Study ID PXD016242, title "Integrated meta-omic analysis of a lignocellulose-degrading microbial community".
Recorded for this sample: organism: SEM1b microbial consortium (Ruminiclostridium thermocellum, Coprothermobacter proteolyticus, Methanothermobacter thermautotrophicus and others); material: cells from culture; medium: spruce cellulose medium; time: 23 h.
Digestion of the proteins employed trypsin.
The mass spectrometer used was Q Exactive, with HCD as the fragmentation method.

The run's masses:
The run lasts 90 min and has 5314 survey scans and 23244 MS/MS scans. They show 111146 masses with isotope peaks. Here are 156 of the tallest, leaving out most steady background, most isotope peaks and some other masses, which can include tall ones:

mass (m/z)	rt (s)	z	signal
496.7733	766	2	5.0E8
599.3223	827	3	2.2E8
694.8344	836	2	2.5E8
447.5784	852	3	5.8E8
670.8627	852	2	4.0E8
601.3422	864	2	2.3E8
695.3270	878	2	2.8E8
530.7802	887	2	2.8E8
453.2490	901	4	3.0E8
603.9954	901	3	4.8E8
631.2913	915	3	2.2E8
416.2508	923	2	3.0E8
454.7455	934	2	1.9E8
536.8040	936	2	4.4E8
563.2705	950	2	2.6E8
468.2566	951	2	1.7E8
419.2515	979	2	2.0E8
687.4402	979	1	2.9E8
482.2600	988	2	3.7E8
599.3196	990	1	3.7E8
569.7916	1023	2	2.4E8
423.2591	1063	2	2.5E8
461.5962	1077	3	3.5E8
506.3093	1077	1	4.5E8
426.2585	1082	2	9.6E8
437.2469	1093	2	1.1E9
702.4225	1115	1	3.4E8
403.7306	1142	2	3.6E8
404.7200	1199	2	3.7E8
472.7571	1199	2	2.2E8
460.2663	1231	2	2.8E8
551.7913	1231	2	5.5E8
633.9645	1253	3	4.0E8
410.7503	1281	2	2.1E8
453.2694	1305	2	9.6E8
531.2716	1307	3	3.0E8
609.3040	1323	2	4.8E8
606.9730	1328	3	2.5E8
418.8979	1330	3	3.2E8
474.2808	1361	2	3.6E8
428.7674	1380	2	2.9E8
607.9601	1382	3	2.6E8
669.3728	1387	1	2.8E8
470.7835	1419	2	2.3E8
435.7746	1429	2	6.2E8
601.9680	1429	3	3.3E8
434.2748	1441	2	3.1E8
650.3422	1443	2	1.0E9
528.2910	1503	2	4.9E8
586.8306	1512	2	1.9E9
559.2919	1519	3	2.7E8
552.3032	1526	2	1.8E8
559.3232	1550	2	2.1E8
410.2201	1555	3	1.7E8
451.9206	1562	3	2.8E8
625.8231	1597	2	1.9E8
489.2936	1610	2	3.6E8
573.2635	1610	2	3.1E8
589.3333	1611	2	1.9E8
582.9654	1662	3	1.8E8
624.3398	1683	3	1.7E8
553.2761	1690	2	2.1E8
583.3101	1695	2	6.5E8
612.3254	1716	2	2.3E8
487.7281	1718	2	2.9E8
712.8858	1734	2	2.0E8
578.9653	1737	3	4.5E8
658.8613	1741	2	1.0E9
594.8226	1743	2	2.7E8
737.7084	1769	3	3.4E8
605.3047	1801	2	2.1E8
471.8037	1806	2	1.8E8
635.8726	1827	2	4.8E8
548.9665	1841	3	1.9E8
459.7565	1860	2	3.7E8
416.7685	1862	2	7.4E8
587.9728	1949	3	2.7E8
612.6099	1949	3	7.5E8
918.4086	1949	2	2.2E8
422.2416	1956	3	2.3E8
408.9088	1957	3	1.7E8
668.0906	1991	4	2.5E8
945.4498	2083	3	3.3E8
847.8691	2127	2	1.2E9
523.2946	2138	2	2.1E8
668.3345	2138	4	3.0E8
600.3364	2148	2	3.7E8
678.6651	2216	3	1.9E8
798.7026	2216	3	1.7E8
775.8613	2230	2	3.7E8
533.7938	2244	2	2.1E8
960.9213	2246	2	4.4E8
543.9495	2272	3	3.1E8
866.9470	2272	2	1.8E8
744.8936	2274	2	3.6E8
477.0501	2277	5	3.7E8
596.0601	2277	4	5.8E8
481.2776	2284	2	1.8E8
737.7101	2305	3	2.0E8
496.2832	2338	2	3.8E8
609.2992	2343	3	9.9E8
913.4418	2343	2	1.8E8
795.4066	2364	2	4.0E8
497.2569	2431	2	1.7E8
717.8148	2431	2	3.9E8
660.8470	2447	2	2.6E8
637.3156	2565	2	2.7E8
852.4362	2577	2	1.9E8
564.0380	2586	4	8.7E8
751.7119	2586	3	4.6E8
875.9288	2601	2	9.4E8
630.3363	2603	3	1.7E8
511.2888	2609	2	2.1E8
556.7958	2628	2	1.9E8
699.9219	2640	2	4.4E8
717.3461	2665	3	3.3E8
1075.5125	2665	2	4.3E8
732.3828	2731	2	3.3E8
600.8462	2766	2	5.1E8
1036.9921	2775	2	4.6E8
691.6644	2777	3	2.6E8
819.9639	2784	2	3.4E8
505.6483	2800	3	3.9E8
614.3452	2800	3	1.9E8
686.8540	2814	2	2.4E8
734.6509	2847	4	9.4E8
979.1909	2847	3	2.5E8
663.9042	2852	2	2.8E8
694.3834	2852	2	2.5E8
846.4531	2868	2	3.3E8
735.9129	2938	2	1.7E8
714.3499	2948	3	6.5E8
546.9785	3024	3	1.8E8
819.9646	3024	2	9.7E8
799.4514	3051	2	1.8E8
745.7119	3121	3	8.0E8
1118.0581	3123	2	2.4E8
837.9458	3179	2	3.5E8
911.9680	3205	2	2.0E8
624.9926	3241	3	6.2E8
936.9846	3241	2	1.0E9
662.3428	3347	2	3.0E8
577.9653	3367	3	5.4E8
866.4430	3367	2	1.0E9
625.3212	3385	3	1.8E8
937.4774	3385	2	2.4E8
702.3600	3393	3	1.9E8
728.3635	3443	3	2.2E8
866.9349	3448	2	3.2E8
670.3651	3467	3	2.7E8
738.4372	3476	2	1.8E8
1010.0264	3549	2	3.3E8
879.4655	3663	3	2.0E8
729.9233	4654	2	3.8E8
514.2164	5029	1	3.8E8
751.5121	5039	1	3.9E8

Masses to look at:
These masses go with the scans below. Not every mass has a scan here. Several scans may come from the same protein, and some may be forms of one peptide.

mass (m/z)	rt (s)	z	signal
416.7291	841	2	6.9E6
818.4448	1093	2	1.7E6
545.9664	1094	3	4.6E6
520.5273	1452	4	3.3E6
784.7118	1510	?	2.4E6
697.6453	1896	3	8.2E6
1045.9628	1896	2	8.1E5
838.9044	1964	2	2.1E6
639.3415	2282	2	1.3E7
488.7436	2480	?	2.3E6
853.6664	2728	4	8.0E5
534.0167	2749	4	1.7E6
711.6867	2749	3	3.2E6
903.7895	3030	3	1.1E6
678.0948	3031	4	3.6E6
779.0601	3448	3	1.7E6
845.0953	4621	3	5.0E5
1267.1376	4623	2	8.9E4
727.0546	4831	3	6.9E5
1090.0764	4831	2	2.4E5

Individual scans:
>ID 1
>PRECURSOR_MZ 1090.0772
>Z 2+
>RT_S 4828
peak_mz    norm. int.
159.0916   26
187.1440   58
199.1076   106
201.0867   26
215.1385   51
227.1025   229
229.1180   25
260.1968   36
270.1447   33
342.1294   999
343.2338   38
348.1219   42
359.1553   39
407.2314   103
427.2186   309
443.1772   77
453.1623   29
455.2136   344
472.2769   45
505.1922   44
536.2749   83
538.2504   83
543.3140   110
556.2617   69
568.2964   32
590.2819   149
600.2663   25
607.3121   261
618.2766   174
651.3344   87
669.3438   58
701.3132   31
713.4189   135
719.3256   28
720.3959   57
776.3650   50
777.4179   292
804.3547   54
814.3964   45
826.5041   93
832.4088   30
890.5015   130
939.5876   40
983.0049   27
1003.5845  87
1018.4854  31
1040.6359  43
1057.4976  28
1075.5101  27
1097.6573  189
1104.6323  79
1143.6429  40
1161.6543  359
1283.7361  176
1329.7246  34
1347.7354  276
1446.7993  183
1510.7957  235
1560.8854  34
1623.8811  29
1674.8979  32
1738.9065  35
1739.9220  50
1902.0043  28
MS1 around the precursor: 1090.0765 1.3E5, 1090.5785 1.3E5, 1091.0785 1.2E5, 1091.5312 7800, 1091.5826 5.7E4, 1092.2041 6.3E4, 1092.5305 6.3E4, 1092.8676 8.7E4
Candidates: {"LTPEDIYWGTLLGIAEM[Oxidation]IK": "confident"}
From: 5-methylthioadenosine/S-adenosylhomocysteine deaminase (mtaD, A3DEQ2, Acetivibrio thermocellus)
Marked peaks:
m/z 159.09: imm(W)
m/z 187.14: a2
m/z 199.11: internal TP
m/z 201.09: internal AE
m/z 215.14: b2
m/z 227.10: internal PE
m/z 229.12: internal DI
m/z 260.20: y2
m/z 342.13: internal PED
m/z 343.23: y3-CH4SO
m/z 348.12: internal AEM[Oxidation]
m/z 407.23: y3
m/z 443.18: internal TPED
m/z 455.21: internal PEDI
m/z 472.28: y4-CH4SO
m/z 536.27: y4
m/z 538.25: b5-H2O
m/z 543.31: y5-CH4SO
m/z 556.26: b5
m/z 590.28: y5-NH3
m/z 607.31: y5
m/z 618.28: internal PEDIY
m/z 651.33: b6-H2O
m/z 669.34: b6
m/z 713.42: y7-CH4SO
m/z 720.40: y6
m/z 777.42: y7
m/z 804.35: internal PEDIYW
m/z 814.40: b7-H2O
m/z 826.50: y8-CH4SO
m/z 832.41: b7
m/z 890.50: y8
m/z 939.59: y9-CH4SO
m/z 983.00: y17 2+
m/z 1003.58: y9
m/z 1018.49: b8
m/z 1040.64: y10-CH4SO
m/z 1057.50: b9-H2O
m/z 1075.51: b9
m/z 1097.66: y11-CH4SO
m/z 1104.63: y10
m/z 1143.64: y11-H2O
m/z 1161.65: y11
m/z 1283.74: y12-CH4SO
m/z 1329.72: y12-H2O
m/z 1347.74: y12
m/z 1446.80: y13-CH4SO
m/z 1510.80: y13
m/z 1623.88: y14
m/z 1738.91: y15
m/z 1739.92: y15 iso1

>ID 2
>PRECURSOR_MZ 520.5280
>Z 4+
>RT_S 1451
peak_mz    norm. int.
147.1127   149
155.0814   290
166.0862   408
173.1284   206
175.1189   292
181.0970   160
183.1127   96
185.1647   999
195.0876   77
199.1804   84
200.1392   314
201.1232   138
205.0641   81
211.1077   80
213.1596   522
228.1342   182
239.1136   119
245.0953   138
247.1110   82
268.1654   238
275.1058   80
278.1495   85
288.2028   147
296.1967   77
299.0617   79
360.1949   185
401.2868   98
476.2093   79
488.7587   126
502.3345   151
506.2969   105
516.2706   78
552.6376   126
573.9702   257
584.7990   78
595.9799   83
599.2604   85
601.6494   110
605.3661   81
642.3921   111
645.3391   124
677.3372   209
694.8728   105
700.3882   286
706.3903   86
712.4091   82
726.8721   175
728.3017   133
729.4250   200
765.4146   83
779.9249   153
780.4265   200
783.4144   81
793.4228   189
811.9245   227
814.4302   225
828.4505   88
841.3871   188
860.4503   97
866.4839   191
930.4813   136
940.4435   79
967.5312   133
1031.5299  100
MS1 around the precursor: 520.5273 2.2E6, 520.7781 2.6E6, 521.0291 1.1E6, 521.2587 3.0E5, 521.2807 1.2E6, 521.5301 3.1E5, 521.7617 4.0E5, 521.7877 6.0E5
Candidates: {"LVM[Oxidation]PGLVNAHTHSGM[Oxidation]TILR": "confident"}
From: 5-methylthioadenosine/S-adenosylhomocysteine deaminase (mtaD, A3DEQ2, Acetivibrio thermocellus)
Marked peaks:
m/z 175.12: y1
m/z 185.16: a2
m/z 213.16: b2
m/z 268.17: internal PGL
m/z 288.20: y2
m/z 296.20: b3-CH4SO
m/z 360.19: b3
m/z 401.29: y3
m/z 502.33: y4
m/z 516.27: y9 2+
m/z 573.97: y16 3+
m/z 584.80: y10 2+
m/z 642.39: y6-CH4SO
m/z 645.34: y12-CH4SO 2+
m/z 677.34: y12 2+
m/z 694.87: y13-CH4SO 2+
m/z 706.39: y6
m/z 726.87: y13 2+
m/z 729.43: y7-CH4SO
m/z 779.92: y15-CH4SO 2+
m/z 780.43: y15-CH4SO 2+ iso1
m/z 783.41: y14 2+
m/z 793.42: y7
m/z 811.92: y15 2+
m/z 828.45: y16-CH4SO 2+
m/z 860.45: y16 2+
m/z 866.48: y8-CH4SO
m/z 930.48: y8
m/z 967.53: y9-CH4SO
m/z 1031.53: y9

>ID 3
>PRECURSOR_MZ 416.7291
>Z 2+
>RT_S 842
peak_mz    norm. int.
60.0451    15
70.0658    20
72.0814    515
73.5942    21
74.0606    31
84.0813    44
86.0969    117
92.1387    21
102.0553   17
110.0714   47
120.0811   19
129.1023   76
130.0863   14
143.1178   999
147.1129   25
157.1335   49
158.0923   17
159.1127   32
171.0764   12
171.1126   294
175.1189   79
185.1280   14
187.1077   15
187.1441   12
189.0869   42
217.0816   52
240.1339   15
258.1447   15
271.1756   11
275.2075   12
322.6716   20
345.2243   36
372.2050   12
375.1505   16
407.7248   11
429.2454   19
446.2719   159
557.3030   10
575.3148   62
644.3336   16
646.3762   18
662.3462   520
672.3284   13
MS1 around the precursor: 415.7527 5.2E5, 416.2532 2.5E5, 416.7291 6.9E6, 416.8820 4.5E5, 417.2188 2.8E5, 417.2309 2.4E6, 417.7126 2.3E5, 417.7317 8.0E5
Candidates: {"AVSETGIR": "fairly confident"}
From: 5-methylthioadenosine/S-adenosylhomocysteine deaminase (mtaD, A3DEQ2, Acetivibrio thermocellus)
Marked peaks:
m/z 60.05: imm(S)
m/z 72.08: imm(V)
m/z 74.06: imm(T)
m/z 86.10: imm(L/I)
m/z 102.06: imm(E)
m/z 143.12: a2
m/z 158.09: y1-NH3
m/z 159.11: internal VS-CO
m/z 171.11: b2
m/z 175.12: y1
m/z 187.11: internal VS
m/z 189.09: internal SE-CO
m/z 217.08: internal SE
m/z 240.13: b3-H2O
m/z 258.14: b3
m/z 271.18: y2-NH3
m/z 322.67: y6-H2O 2+
m/z 345.22: y3
m/z 372.21: y7-H2O 2+
m/z 375.15: internal SETG
m/z 407.72: prec-H2O 2+
m/z 429.25: y4-NH3
m/z 446.27: y4
m/z 557.30: y5-H2O
m/z 575.31: y5
m/z 644.33: y6-H2O
m/z 662.35: y6

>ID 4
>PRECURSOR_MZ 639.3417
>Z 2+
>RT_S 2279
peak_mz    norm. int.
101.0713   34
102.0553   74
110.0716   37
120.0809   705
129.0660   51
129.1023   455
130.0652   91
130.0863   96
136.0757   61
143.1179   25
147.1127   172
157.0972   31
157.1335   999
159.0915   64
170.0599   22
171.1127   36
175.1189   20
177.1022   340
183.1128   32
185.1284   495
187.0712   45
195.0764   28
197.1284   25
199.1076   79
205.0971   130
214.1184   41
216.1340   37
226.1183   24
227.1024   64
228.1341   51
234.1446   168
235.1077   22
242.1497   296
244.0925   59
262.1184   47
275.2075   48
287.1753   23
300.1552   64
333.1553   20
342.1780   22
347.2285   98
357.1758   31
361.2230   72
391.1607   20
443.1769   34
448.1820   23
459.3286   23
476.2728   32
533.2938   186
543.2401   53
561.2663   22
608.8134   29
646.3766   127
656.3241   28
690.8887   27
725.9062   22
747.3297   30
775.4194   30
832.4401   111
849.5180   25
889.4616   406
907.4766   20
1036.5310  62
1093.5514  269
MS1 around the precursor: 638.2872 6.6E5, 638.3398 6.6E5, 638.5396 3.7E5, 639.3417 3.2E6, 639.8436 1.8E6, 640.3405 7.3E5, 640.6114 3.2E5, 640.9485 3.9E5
Candidates: {"ALGFGGEIGEISK": "confident"}
From: 5-methylthioadenosine/S-adenosylhomocysteine deaminase (mtaD, A3DEQ2, Acetivibrio thermocellus)
Marked peaks:
m/z 102.06: imm(E)
m/z 120.08: imm(F)
m/z 129.10: y1-H2O
m/z 130.09: y1-NH3
m/z 143.12: internal LG-CO
m/z 147.11: y1
m/z 157.13: a2
m/z 171.11: internal LG
m/z 177.10: internal GF-CO
m/z 185.13: b2
m/z 187.07: internal GE
m/z 205.10: internal GF
m/z 216.13: y2-H2O
m/z 234.14: y2
m/z 242.15: b3
m/z 244.09: internal GGE
m/z 262.12: internal GFG
m/z 300.16: internal GEI
m/z 347.23: y3
m/z 357.18: internal GGEI
m/z 391.16: internal FGGE
m/z 476.27: y4
m/z 533.29: y5
m/z 646.38: y6
m/z 775.42: y7
m/z 832.44: y8
m/z 889.46: y9
m/z 1036.53: y10
m/z 1093.55: y11

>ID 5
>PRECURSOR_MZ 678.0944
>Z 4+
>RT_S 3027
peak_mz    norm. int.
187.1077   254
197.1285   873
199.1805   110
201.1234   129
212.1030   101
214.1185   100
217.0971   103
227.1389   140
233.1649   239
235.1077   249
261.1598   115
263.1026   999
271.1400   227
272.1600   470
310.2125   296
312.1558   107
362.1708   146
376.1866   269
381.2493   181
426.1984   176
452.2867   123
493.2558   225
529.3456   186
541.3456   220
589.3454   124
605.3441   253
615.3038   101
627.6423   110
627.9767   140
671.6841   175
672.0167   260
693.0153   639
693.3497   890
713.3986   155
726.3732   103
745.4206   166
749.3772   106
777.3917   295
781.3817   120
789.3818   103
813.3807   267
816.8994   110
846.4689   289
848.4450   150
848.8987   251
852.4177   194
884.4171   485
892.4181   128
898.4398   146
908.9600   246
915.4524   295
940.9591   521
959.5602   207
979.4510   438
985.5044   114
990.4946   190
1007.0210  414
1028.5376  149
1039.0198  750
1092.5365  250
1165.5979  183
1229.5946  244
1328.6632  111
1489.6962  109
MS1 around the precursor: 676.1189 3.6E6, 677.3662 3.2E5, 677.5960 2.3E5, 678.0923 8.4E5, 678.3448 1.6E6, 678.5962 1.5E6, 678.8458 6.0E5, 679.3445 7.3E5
Candidates: {"TGIFDVPVIAAHC[Carbamidomethyl]VHLSDGDM[Oxidation]GIIR": "confident"}
From: 5-methylthioadenosine/S-adenosylhomocysteine deaminase (mtaD, A3DEQ2, Acetivibrio thermocellus)
Marked peaks:
m/z 272.16: b3
m/z 310.21: internal PVI
m/z 312.16: internal DVP
m/z 362.17: internal FDV
m/z 376.19: internal IFD
m/z 381.25: internal PVIA
m/z 452.29: internal PVIAA
m/z 541.35: y5-CH4SO
m/z 589.35: internal PVIAAH
m/z 605.34: y5
m/z 615.30: y11 2+
m/z 627.64: y17 3+
m/z 627.98: y17 3+ iso1
m/z 693.02: y19 3+
m/z 693.35: y19 3+ iso1
m/z 713.40: y7-CH4SO
m/z 777.39: y7
m/z 781.38: y14-CH4SO 2+
m/z 813.38: y14 2+
m/z 816.90: y15-CH4SO 2+
m/z 848.90: y15 2+
m/z 852.42: y16-CH4SO 2+
m/z 884.42: y16 2+
m/z 892.42: y8
m/z 908.96: y17-CH4SO 2+
m/z 915.45: y9-CH4SO
m/z 940.96: y17 2+
m/z 979.45: y9
m/z 990.49: y18 2+
m/z 1007.02: y19-CH4SO 2+
m/z 1028.54: y10-CH4SO
m/z 1039.02: y19 2+
m/z 1092.54: y10
m/z 1165.60: y11-CH4SO
m/z 1229.59: y11
m/z 1328.66: y12

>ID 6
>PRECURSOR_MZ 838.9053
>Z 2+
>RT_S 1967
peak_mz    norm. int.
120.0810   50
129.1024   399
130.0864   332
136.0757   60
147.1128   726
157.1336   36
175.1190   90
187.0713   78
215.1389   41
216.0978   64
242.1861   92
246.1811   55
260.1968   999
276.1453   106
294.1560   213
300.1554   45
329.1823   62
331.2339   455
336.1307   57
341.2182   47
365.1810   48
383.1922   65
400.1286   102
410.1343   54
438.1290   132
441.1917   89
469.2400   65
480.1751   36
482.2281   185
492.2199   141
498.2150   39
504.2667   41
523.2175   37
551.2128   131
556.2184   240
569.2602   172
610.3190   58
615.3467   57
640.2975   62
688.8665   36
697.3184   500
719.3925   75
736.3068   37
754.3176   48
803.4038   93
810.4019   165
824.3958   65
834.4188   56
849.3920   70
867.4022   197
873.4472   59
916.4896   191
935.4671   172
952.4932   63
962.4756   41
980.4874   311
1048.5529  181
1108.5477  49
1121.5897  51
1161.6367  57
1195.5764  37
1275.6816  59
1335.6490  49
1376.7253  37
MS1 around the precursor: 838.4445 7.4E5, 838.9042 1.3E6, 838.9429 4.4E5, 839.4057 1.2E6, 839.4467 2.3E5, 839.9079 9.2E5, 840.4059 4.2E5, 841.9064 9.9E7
Candidates: {"GVHM[Oxidation]DPTLIGASC[Trioxidation]ALK": "fairly confident"}
From: 5-methylthioadenosine/S-adenosylhomocysteine deaminase (mtaD, A3DEQ2, Acetivibrio thermocellus)
Marked peaks:
m/z 129.10: a2
m/z 130.09: y1-NH3
m/z 147.11: y1
m/z 215.14: internal TL
m/z 216.10: internal GAS
m/z 242.19: y2-H2O
m/z 260.20: y2
m/z 276.15: b3-H2O
m/z 294.16: b3
m/z 329.18: internal IGAS
m/z 331.23: y3
m/z 400.13: internal HM[Oxidation]D
m/z 441.19: b4
m/z 482.23: y4
m/z 492.22: b5-CH4SO
m/z 556.22: b5
m/z 569.26: y5
m/z 640.30: y6
m/z 697.32: y7
m/z 736.31: b7-H2O
m/z 754.32: b7
m/z 803.40: b8-CH4SO
m/z 810.40: y8
m/z 849.39: b8-H2O
m/z 867.40: b8
m/z 916.49: b9-CH4SO
m/z 952.49: a9
m/z 962.48: b9-H2O
m/z 980.49: b9
m/z 1108.55: b11
m/z 1121.59: y11
m/z 1195.58: b12

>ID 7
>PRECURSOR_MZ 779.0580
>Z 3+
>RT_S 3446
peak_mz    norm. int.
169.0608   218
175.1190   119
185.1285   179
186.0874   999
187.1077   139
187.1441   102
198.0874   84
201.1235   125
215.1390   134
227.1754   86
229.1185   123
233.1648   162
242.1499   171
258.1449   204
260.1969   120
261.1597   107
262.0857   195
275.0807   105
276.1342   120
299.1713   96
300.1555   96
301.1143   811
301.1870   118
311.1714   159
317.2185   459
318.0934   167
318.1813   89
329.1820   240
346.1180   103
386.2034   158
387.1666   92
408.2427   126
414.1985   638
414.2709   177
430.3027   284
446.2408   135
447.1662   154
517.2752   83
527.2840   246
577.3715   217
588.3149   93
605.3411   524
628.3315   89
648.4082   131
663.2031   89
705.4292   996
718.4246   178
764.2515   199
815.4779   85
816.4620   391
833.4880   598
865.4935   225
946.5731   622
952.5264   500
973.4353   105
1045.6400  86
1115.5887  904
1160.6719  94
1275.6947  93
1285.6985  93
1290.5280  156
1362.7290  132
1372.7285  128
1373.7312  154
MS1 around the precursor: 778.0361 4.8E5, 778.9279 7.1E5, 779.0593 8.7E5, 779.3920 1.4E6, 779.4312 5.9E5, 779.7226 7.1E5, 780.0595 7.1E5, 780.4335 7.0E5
Candidates: {"NADIITC[Carbamidomethyl]NASDDVLQGAFLGIK": "confident"}
From: 5-methylthioadenosine/S-adenosylhomocysteine deaminase (mtaD, A3DEQ2, Acetivibrio thermocellus)
Marked peaks:
m/z 169.06: b2-NH3
m/z 186.09: b2
m/z 187.14: internal IT-CO
m/z 201.12: internal DI-CO
m/z 215.14: internal IT
m/z 227.18: internal II
m/z 229.12: internal DI
m/z 233.16: internal FL-CO
m/z 242.15: internal LQ
m/z 260.20: y2
m/z 261.16: internal FL
m/z 262.09: internal TC[Carbamidomethyl]
m/z 275.08: internal C[Carbamidomethyl]N
m/z 276.13: internal GAF
m/z 299.17: internal LQG
m/z 300.16: internal ADI
m/z 301.11: b3
m/z 317.22: y3
m/z 318.09: internal SDD
m/z 318.18: internal FLG
m/z 346.12: internal C[Carbamidomethyl]NA
m/z 386.20: a4
m/z 414.20: b4
m/z 430.30: y4
m/z 447.17: internal TC[Carbamidomethyl]NA
m/z 527.28: b5
m/z 577.37: y5
m/z 628.33: b6
m/z 648.41: y6
m/z 705.43: y7
m/z 816.46: y8-NH3
m/z 833.49: y8
m/z 946.57: y9
m/z 973.44: b9
m/z 1045.64: y10
m/z 1160.67: y11
m/z 1275.69: y12
m/z 1290.53: b12
m/z 1362.73: y13

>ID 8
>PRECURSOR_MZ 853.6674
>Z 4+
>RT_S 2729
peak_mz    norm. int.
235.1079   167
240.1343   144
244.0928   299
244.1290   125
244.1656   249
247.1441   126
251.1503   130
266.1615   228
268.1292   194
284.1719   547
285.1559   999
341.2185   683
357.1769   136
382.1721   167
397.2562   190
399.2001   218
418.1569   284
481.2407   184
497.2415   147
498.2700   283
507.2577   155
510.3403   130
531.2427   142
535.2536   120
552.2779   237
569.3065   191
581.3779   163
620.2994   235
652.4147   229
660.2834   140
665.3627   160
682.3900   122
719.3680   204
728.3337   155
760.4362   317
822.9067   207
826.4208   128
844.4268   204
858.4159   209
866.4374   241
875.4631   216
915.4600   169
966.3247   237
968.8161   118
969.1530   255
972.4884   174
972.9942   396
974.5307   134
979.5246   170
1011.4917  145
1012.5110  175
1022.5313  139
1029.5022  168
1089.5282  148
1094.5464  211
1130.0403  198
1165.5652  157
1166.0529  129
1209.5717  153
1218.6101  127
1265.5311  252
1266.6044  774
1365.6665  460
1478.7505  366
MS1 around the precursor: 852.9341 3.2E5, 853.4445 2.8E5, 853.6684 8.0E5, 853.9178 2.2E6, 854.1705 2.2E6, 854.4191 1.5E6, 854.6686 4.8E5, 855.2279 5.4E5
Candidates: {"NGINVALGTDGAASNNNLNM[Oxidation]FEEM[Oxidation]HLAALIHK": "fairly confident"}
From: 5-methylthioadenosine/S-adenosylhomocysteine deaminase (mtaD, A3DEQ2, Acetivibrio thermocellus)
Marked peaks:
m/z 244.09: internal DGA
m/z 266.16: y2-H2O
m/z 268.13: b3-NH3
m/z 284.17: y2
m/z 285.16: b3
m/z 341.22: internal VALG
m/z 382.17: b4-NH3
m/z 397.26: y3
m/z 399.20: b4
m/z 481.24: b5-NH3
m/z 498.27: b5
m/z 510.34: y4
m/z 552.28: b6-NH3
m/z 569.31: b6
m/z 581.38: y5
m/z 652.41: y6
m/z 665.36: b7-NH3
m/z 682.39: b7
m/z 719.37: y12-NH3 2+
m/z 826.42: y14-CH4SO 2+
m/z 858.42: y14 2+
m/z 1012.51: b11

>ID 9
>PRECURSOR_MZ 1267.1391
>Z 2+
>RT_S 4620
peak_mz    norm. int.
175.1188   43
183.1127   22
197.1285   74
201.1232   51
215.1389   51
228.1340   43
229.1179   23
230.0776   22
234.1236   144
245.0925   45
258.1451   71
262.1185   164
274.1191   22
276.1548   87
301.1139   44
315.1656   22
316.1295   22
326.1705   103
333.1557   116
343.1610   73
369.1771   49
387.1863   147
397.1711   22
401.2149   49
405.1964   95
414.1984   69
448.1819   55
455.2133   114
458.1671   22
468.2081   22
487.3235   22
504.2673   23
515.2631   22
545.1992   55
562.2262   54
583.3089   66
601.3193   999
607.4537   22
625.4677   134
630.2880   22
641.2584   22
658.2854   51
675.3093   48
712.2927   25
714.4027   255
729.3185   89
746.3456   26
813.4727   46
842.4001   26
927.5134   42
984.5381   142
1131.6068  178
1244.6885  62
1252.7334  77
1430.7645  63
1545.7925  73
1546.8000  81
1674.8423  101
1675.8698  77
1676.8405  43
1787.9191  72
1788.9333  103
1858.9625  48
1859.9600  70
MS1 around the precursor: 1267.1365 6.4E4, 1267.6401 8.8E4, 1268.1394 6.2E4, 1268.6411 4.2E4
Candidates: {"NFANDLALEDWLFGNVLPVEEK": "confident"}
From: 5-methylthioadenosine/S-adenosylhomocysteine deaminase (mtaD, A3DEQ2, Acetivibrio thermocellus)
Marked peaks:
m/z 197.13: internal PV
m/z 201.12: internal DL-CO
m/z 229.12: internal DL
m/z 230.08: internal ND
m/z 234.12: a2
m/z 245.09: b2-NH3
m/z 258.15: y2-H2O
m/z 262.12: b2
m/z 276.15: y2
m/z 301.11: internal AND
m/z 316.13: b3-NH3
m/z 326.17: internal PVE
m/z 333.16: b3
m/z 343.16: internal NDL
m/z 387.19: y3-H2O
m/z 405.20: y3
m/z 414.20: internal ANDL
m/z 448.18: internal FAND
m/z 455.21: internal PVEE
m/z 504.27: y4
m/z 545.20: b5-NH3
m/z 562.23: b5
m/z 583.31: y5-H2O
m/z 601.32: y5
m/z 658.29: b6-NH3
m/z 675.31: b6
m/z 714.40: y6
m/z 729.32: b7-NH3
m/z 746.35: b7
m/z 813.47: y7
m/z 842.40: b8-NH3
m/z 927.51: y8
m/z 984.54: y9
m/z 1131.61: y10
m/z 1244.69: y11
m/z 1430.76: y12
m/z 1545.79: y13
m/z 1546.80: y13 iso1
m/z 1674.84: y14
m/z 1787.92: y15
m/z 1788.93: y15 iso1
m/z 1858.96: y16
m/z 1859.96: y16 iso1

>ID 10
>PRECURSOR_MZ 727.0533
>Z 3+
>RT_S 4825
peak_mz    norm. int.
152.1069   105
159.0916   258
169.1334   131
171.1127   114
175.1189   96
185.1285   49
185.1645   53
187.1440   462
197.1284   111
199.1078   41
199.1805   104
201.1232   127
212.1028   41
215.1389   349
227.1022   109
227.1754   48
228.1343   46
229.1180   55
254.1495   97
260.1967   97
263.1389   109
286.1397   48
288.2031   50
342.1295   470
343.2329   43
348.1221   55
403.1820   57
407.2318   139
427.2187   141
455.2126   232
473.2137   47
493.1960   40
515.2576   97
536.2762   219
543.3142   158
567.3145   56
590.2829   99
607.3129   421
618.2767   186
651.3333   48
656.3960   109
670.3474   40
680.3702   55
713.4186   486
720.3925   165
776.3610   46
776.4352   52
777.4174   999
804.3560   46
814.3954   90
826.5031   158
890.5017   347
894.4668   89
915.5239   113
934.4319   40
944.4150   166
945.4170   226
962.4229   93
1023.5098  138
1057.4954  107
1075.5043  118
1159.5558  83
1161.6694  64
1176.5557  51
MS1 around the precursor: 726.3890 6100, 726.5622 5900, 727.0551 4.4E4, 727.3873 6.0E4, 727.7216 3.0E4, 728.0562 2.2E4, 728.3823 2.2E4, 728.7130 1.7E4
Same neutral mass as scan 1, in a different charge state and at about the same time. Recurring here: that scan's b9, y2, y3, y4, y5, y6, y7 and y8.
Candidates: {"LTPEDIYWGTLLGIAEM[Oxidation]IK": "confident"}
From: 5-methylthioadenosine/S-adenosylhomocysteine deaminase (mtaD, A3DEQ2, Acetivibrio thermocellus)
Marked peaks:
m/z 159.09: imm(W)
m/z 171.11: internal LG
m/z 185.13: internal IA
m/z 187.14: a2
m/z 197.13: b2-H2O
m/z 199.11: internal TP
m/z 199.18: internal LL-CO
m/z 201.12: internal DI-CO
m/z 215.14: b2
m/z 227.10: internal PE
m/z 227.18: internal LL
m/z 229.12: internal DI
m/z 260.20: y2
m/z 342.13: internal PED
m/z 343.23: y3-CH4SO
m/z 348.12: internal AEM[Oxidation]
m/z 407.23: y3
m/z 455.21: internal PEDI
m/z 536.28: y4
m/z 543.31: y5-CH4SO
m/z 590.28: y5-NH3
m/z 607.31: y5
m/z 618.28: internal PEDIY
m/z 651.33: b6-H2O
m/z 656.40: y6-CH4SO
m/z 713.42: y7-CH4SO
m/z 720.39: y6
m/z 777.42: y7
m/z 804.36: internal PEDIYW
m/z 814.40: b7-H2O
m/z 826.50: y8-CH4SO
m/z 890.50: y8
m/z 1057.50: b9-H2O
m/z 1075.50: b9
m/z 1176.56: b10

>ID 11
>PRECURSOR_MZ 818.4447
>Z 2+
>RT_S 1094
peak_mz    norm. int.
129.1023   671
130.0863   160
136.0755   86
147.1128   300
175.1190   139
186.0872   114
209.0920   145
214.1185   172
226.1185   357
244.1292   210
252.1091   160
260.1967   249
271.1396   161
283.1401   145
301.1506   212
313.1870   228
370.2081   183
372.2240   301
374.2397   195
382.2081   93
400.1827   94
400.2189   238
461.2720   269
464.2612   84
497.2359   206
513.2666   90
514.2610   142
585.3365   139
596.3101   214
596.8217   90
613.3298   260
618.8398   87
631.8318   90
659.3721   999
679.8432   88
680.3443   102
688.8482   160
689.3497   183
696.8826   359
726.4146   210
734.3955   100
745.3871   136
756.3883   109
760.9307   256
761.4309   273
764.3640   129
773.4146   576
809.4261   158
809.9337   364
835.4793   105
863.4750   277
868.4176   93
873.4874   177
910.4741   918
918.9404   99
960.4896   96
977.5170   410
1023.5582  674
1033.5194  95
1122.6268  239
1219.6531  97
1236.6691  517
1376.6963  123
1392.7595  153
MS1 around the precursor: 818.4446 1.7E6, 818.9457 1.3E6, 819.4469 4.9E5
Candidates: {"DKGVNVIHNPTSNLK": "confident"}
From: 5-methylthioadenosine/S-adenosylhomocysteine deaminase (mtaD, A3DEQ2, Acetivibrio thermocellus)
Marked peaks:
m/z 129.10: y1-H2O
m/z 130.09: y1-NH3
m/z 147.11: y1
m/z 214.12: internal VN
m/z 226.12: b2-H2O
m/z 244.13: b2
m/z 252.11: internal HN
m/z 260.20: y2
m/z 271.14: internal GVN
m/z 283.14: b3-H2O
m/z 301.15: b3
m/z 313.19: internal VNV
m/z 370.21: internal GVNV
m/z 372.22: a4
m/z 374.24: y3
m/z 382.21: b4-H2O
m/z 400.18: internal NPTS
m/z 400.22: b4
m/z 461.27: y4
m/z 464.26: internal NVIH
m/z 497.24: b5-NH3
m/z 513.27: internal PTSNL
m/z 514.26: b5
m/z 585.34: a6
m/z 613.33: b6
m/z 618.84: y11 2+
m/z 631.83: b12 2+
m/z 659.37: y6
m/z 679.84: b13-H2O 2+
m/z 680.34: b13-H2O 2+ iso1
m/z 688.85: b13 2+
m/z 689.35: b13 2+ iso1
m/z 696.88: y13 2+
m/z 726.41: b7
m/z 745.39: b14 2+
m/z 756.39: y7-NH3
m/z 760.93: y14 2+
m/z 761.43: y14 2+ iso1
m/z 773.41: y7
m/z 809.93: prec-NH3 2+
m/z 835.48: a8
m/z 863.48: b8
m/z 910.47: y8
m/z 960.49: b9-NH3
m/z 977.52: b9
m/z 1023.56: y9
m/z 1122.63: y10
m/z 1219.65: y11-NH3
m/z 1236.67: y11
m/z 1376.70: b13
m/z 1392.76: y13

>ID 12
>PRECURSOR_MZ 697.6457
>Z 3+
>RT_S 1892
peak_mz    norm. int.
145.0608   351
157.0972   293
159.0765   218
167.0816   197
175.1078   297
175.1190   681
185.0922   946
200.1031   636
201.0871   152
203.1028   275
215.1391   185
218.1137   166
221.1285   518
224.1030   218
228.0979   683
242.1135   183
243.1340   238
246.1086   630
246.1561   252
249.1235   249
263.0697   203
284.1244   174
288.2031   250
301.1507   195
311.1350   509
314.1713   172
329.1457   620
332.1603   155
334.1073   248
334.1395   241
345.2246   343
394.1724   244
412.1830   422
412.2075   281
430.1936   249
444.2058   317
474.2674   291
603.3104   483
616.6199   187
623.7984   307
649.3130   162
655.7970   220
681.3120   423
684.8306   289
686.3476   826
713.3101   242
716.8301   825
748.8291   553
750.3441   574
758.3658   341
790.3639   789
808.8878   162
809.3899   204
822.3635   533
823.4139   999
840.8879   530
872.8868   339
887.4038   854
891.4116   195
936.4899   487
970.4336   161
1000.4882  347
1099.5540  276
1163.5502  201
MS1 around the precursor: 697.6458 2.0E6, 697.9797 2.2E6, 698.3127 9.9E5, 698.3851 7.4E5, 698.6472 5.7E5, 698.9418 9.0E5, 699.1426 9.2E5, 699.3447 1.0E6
Candidates: {"SGTTTFADM[Oxidation]YLHM[Oxidation]EEVAR": "confident"}
From: 5-methylthioadenosine/S-adenosylhomocysteine deaminase (mtaD, A3DEQ2, Acetivibrio thermocellus)
Marked peaks:
m/z 145.06: b2
m/z 175.12: y1
m/z 218.11: a3
m/z 228.10: b3-H2O
m/z 246.11: b3
m/z 246.16: y2
m/z 329.15: b4-H2O
m/z 334.11: internal ADM[Oxidation]
m/z 334.14: internal FAD
m/z 345.22: y3
m/z 412.21: y7-CH4SO 2+
m/z 430.19: b5-H2O
m/z 444.21: y7 2+
m/z 474.27: y4
m/z 603.31: y5
m/z 623.80: y10-CH4SO 2+
m/z 655.80: y10 2+
m/z 681.31: y11-CH4SO 2+
m/z 686.35: y6-CH4SO
m/z 713.31: y11 2+
m/z 716.83: y12-CH4SO 2+
m/z 748.83: y12 2+
m/z 750.34: y6
m/z 790.36: y13-CH4SO 2+
m/z 822.36: y13 2+
m/z 840.89: y14-CH4SO 2+
m/z 872.89: y14 2+
m/z 887.40: y7
m/z 936.49: y8-CH4SO
m/z 1000.49: y8
m/z 1099.55: y9-CH4SO
m/z 1163.55: y9

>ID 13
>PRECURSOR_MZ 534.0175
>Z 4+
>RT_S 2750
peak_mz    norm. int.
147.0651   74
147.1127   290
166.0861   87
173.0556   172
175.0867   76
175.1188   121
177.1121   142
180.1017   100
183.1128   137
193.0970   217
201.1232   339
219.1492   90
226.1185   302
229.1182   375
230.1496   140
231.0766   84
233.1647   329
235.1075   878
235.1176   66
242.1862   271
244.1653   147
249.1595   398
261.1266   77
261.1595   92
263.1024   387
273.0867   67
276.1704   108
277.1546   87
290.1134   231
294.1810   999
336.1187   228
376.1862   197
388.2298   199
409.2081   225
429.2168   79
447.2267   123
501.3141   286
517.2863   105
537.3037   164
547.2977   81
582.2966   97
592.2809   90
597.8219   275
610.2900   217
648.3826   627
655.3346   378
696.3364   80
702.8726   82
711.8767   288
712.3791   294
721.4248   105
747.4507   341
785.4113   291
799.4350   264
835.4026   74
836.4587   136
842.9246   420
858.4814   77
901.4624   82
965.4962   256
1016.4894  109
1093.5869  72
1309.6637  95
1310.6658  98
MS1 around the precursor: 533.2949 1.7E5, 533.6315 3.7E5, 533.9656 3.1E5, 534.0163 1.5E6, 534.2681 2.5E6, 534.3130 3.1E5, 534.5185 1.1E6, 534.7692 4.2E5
Candidates: {"DGYIDFIDTKEDALKDFK": "confident"}
From: 5-methylthioadenosine/S-adenosylhomocysteine deaminase (mtaD, A3DEQ2, Acetivibrio thermocellus)
Marked peaks:
m/z 147.11: y1
m/z 173.06: b2
m/z 276.17: y2-H2O
m/z 277.15: y2-NH3
m/z 294.18: y2
m/z 336.12: b3
m/z 376.19: internal IDF
m/z 409.21: y3
m/z 537.30: y4
m/z 547.30: y9 2+
m/z 597.82: y10 2+
m/z 655.33: y11 2+
m/z 702.87: y12-H2O 2+
m/z 711.88: y12 2+
m/z 712.38: y12 2+ iso1
m/z 721.42: y6
m/z 785.41: y13 2+
m/z 836.46: y7
m/z 842.92: y14 2+
m/z 965.50: y8
m/z 1093.59: y9
m/z 1309.66: y11
m/z 1310.67: y11 iso1

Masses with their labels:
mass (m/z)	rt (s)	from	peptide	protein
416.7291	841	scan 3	AVSETGIR	mtaD
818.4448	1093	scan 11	DKGVNVIHNPTSNLK	mtaD
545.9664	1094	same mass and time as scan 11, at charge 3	DKGVNVIHNPTSNLK	mtaD
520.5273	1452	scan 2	LVM[Oxidation]PGLVNAHTHSGM[Oxidation]TILR	mtaD
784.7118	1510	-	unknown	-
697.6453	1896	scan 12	SGTTTFADM[Oxidation]YLHM[Oxidation]EEVAR	mtaD
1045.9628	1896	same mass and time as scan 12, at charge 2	SGTTTFADM[Oxidation]YLHM[Oxidation]EEVAR	mtaD
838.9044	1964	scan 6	GVHM[Oxidation]DPTLIGASC[Trioxidation]ALK	mtaD
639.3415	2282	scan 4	ALGFGGEIGEISK	mtaD
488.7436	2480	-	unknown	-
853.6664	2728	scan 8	NGINVALGTDGAASNNNLNM[Oxidation]FEEM[Oxidation]HLAALIHK	mtaD
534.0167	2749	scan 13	DGYIDFIDTKEDALKDFK	mtaD
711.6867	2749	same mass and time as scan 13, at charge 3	DGYIDFIDTKEDALKDFK	mtaD
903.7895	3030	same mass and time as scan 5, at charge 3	TGIFDVPVIAAHC[Carbamidomethyl]VHLSDGDM[Oxidation]GIIR	mtaD
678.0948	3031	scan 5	TGIFDVPVIAAHC[Carbamidomethyl]VHLSDGDM[Oxidation]GIIR	mtaD
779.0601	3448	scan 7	NADIITC[Carbamidomethyl]NASDDVLQGAFLGIK	mtaD
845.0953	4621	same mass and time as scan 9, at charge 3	NFANDLALEDWLFGNVLPVEEK	mtaD
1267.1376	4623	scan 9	NFANDLALEDWLFGNVLPVEEK	mtaD
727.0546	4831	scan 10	LTPEDIYWGTLLGIAEM[Oxidation]IK	mtaD
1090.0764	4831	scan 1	LTPEDIYWGTLLGIAEM[Oxidation]IK	mtaD

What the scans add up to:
- Scans 1, 2, 3, 4, 5, 6, 7, 8, 9, 10, 11, 12 and 13: 12 peptides of 5-methylthioadenosine/S-adenosylhomocysteine deaminase (mtaD, A3DEQ2, Acetivibrio thermocellus). These scans cover residues 7-46, 57-142, 238-277, 291-338 and 347-359 of its 431 residues.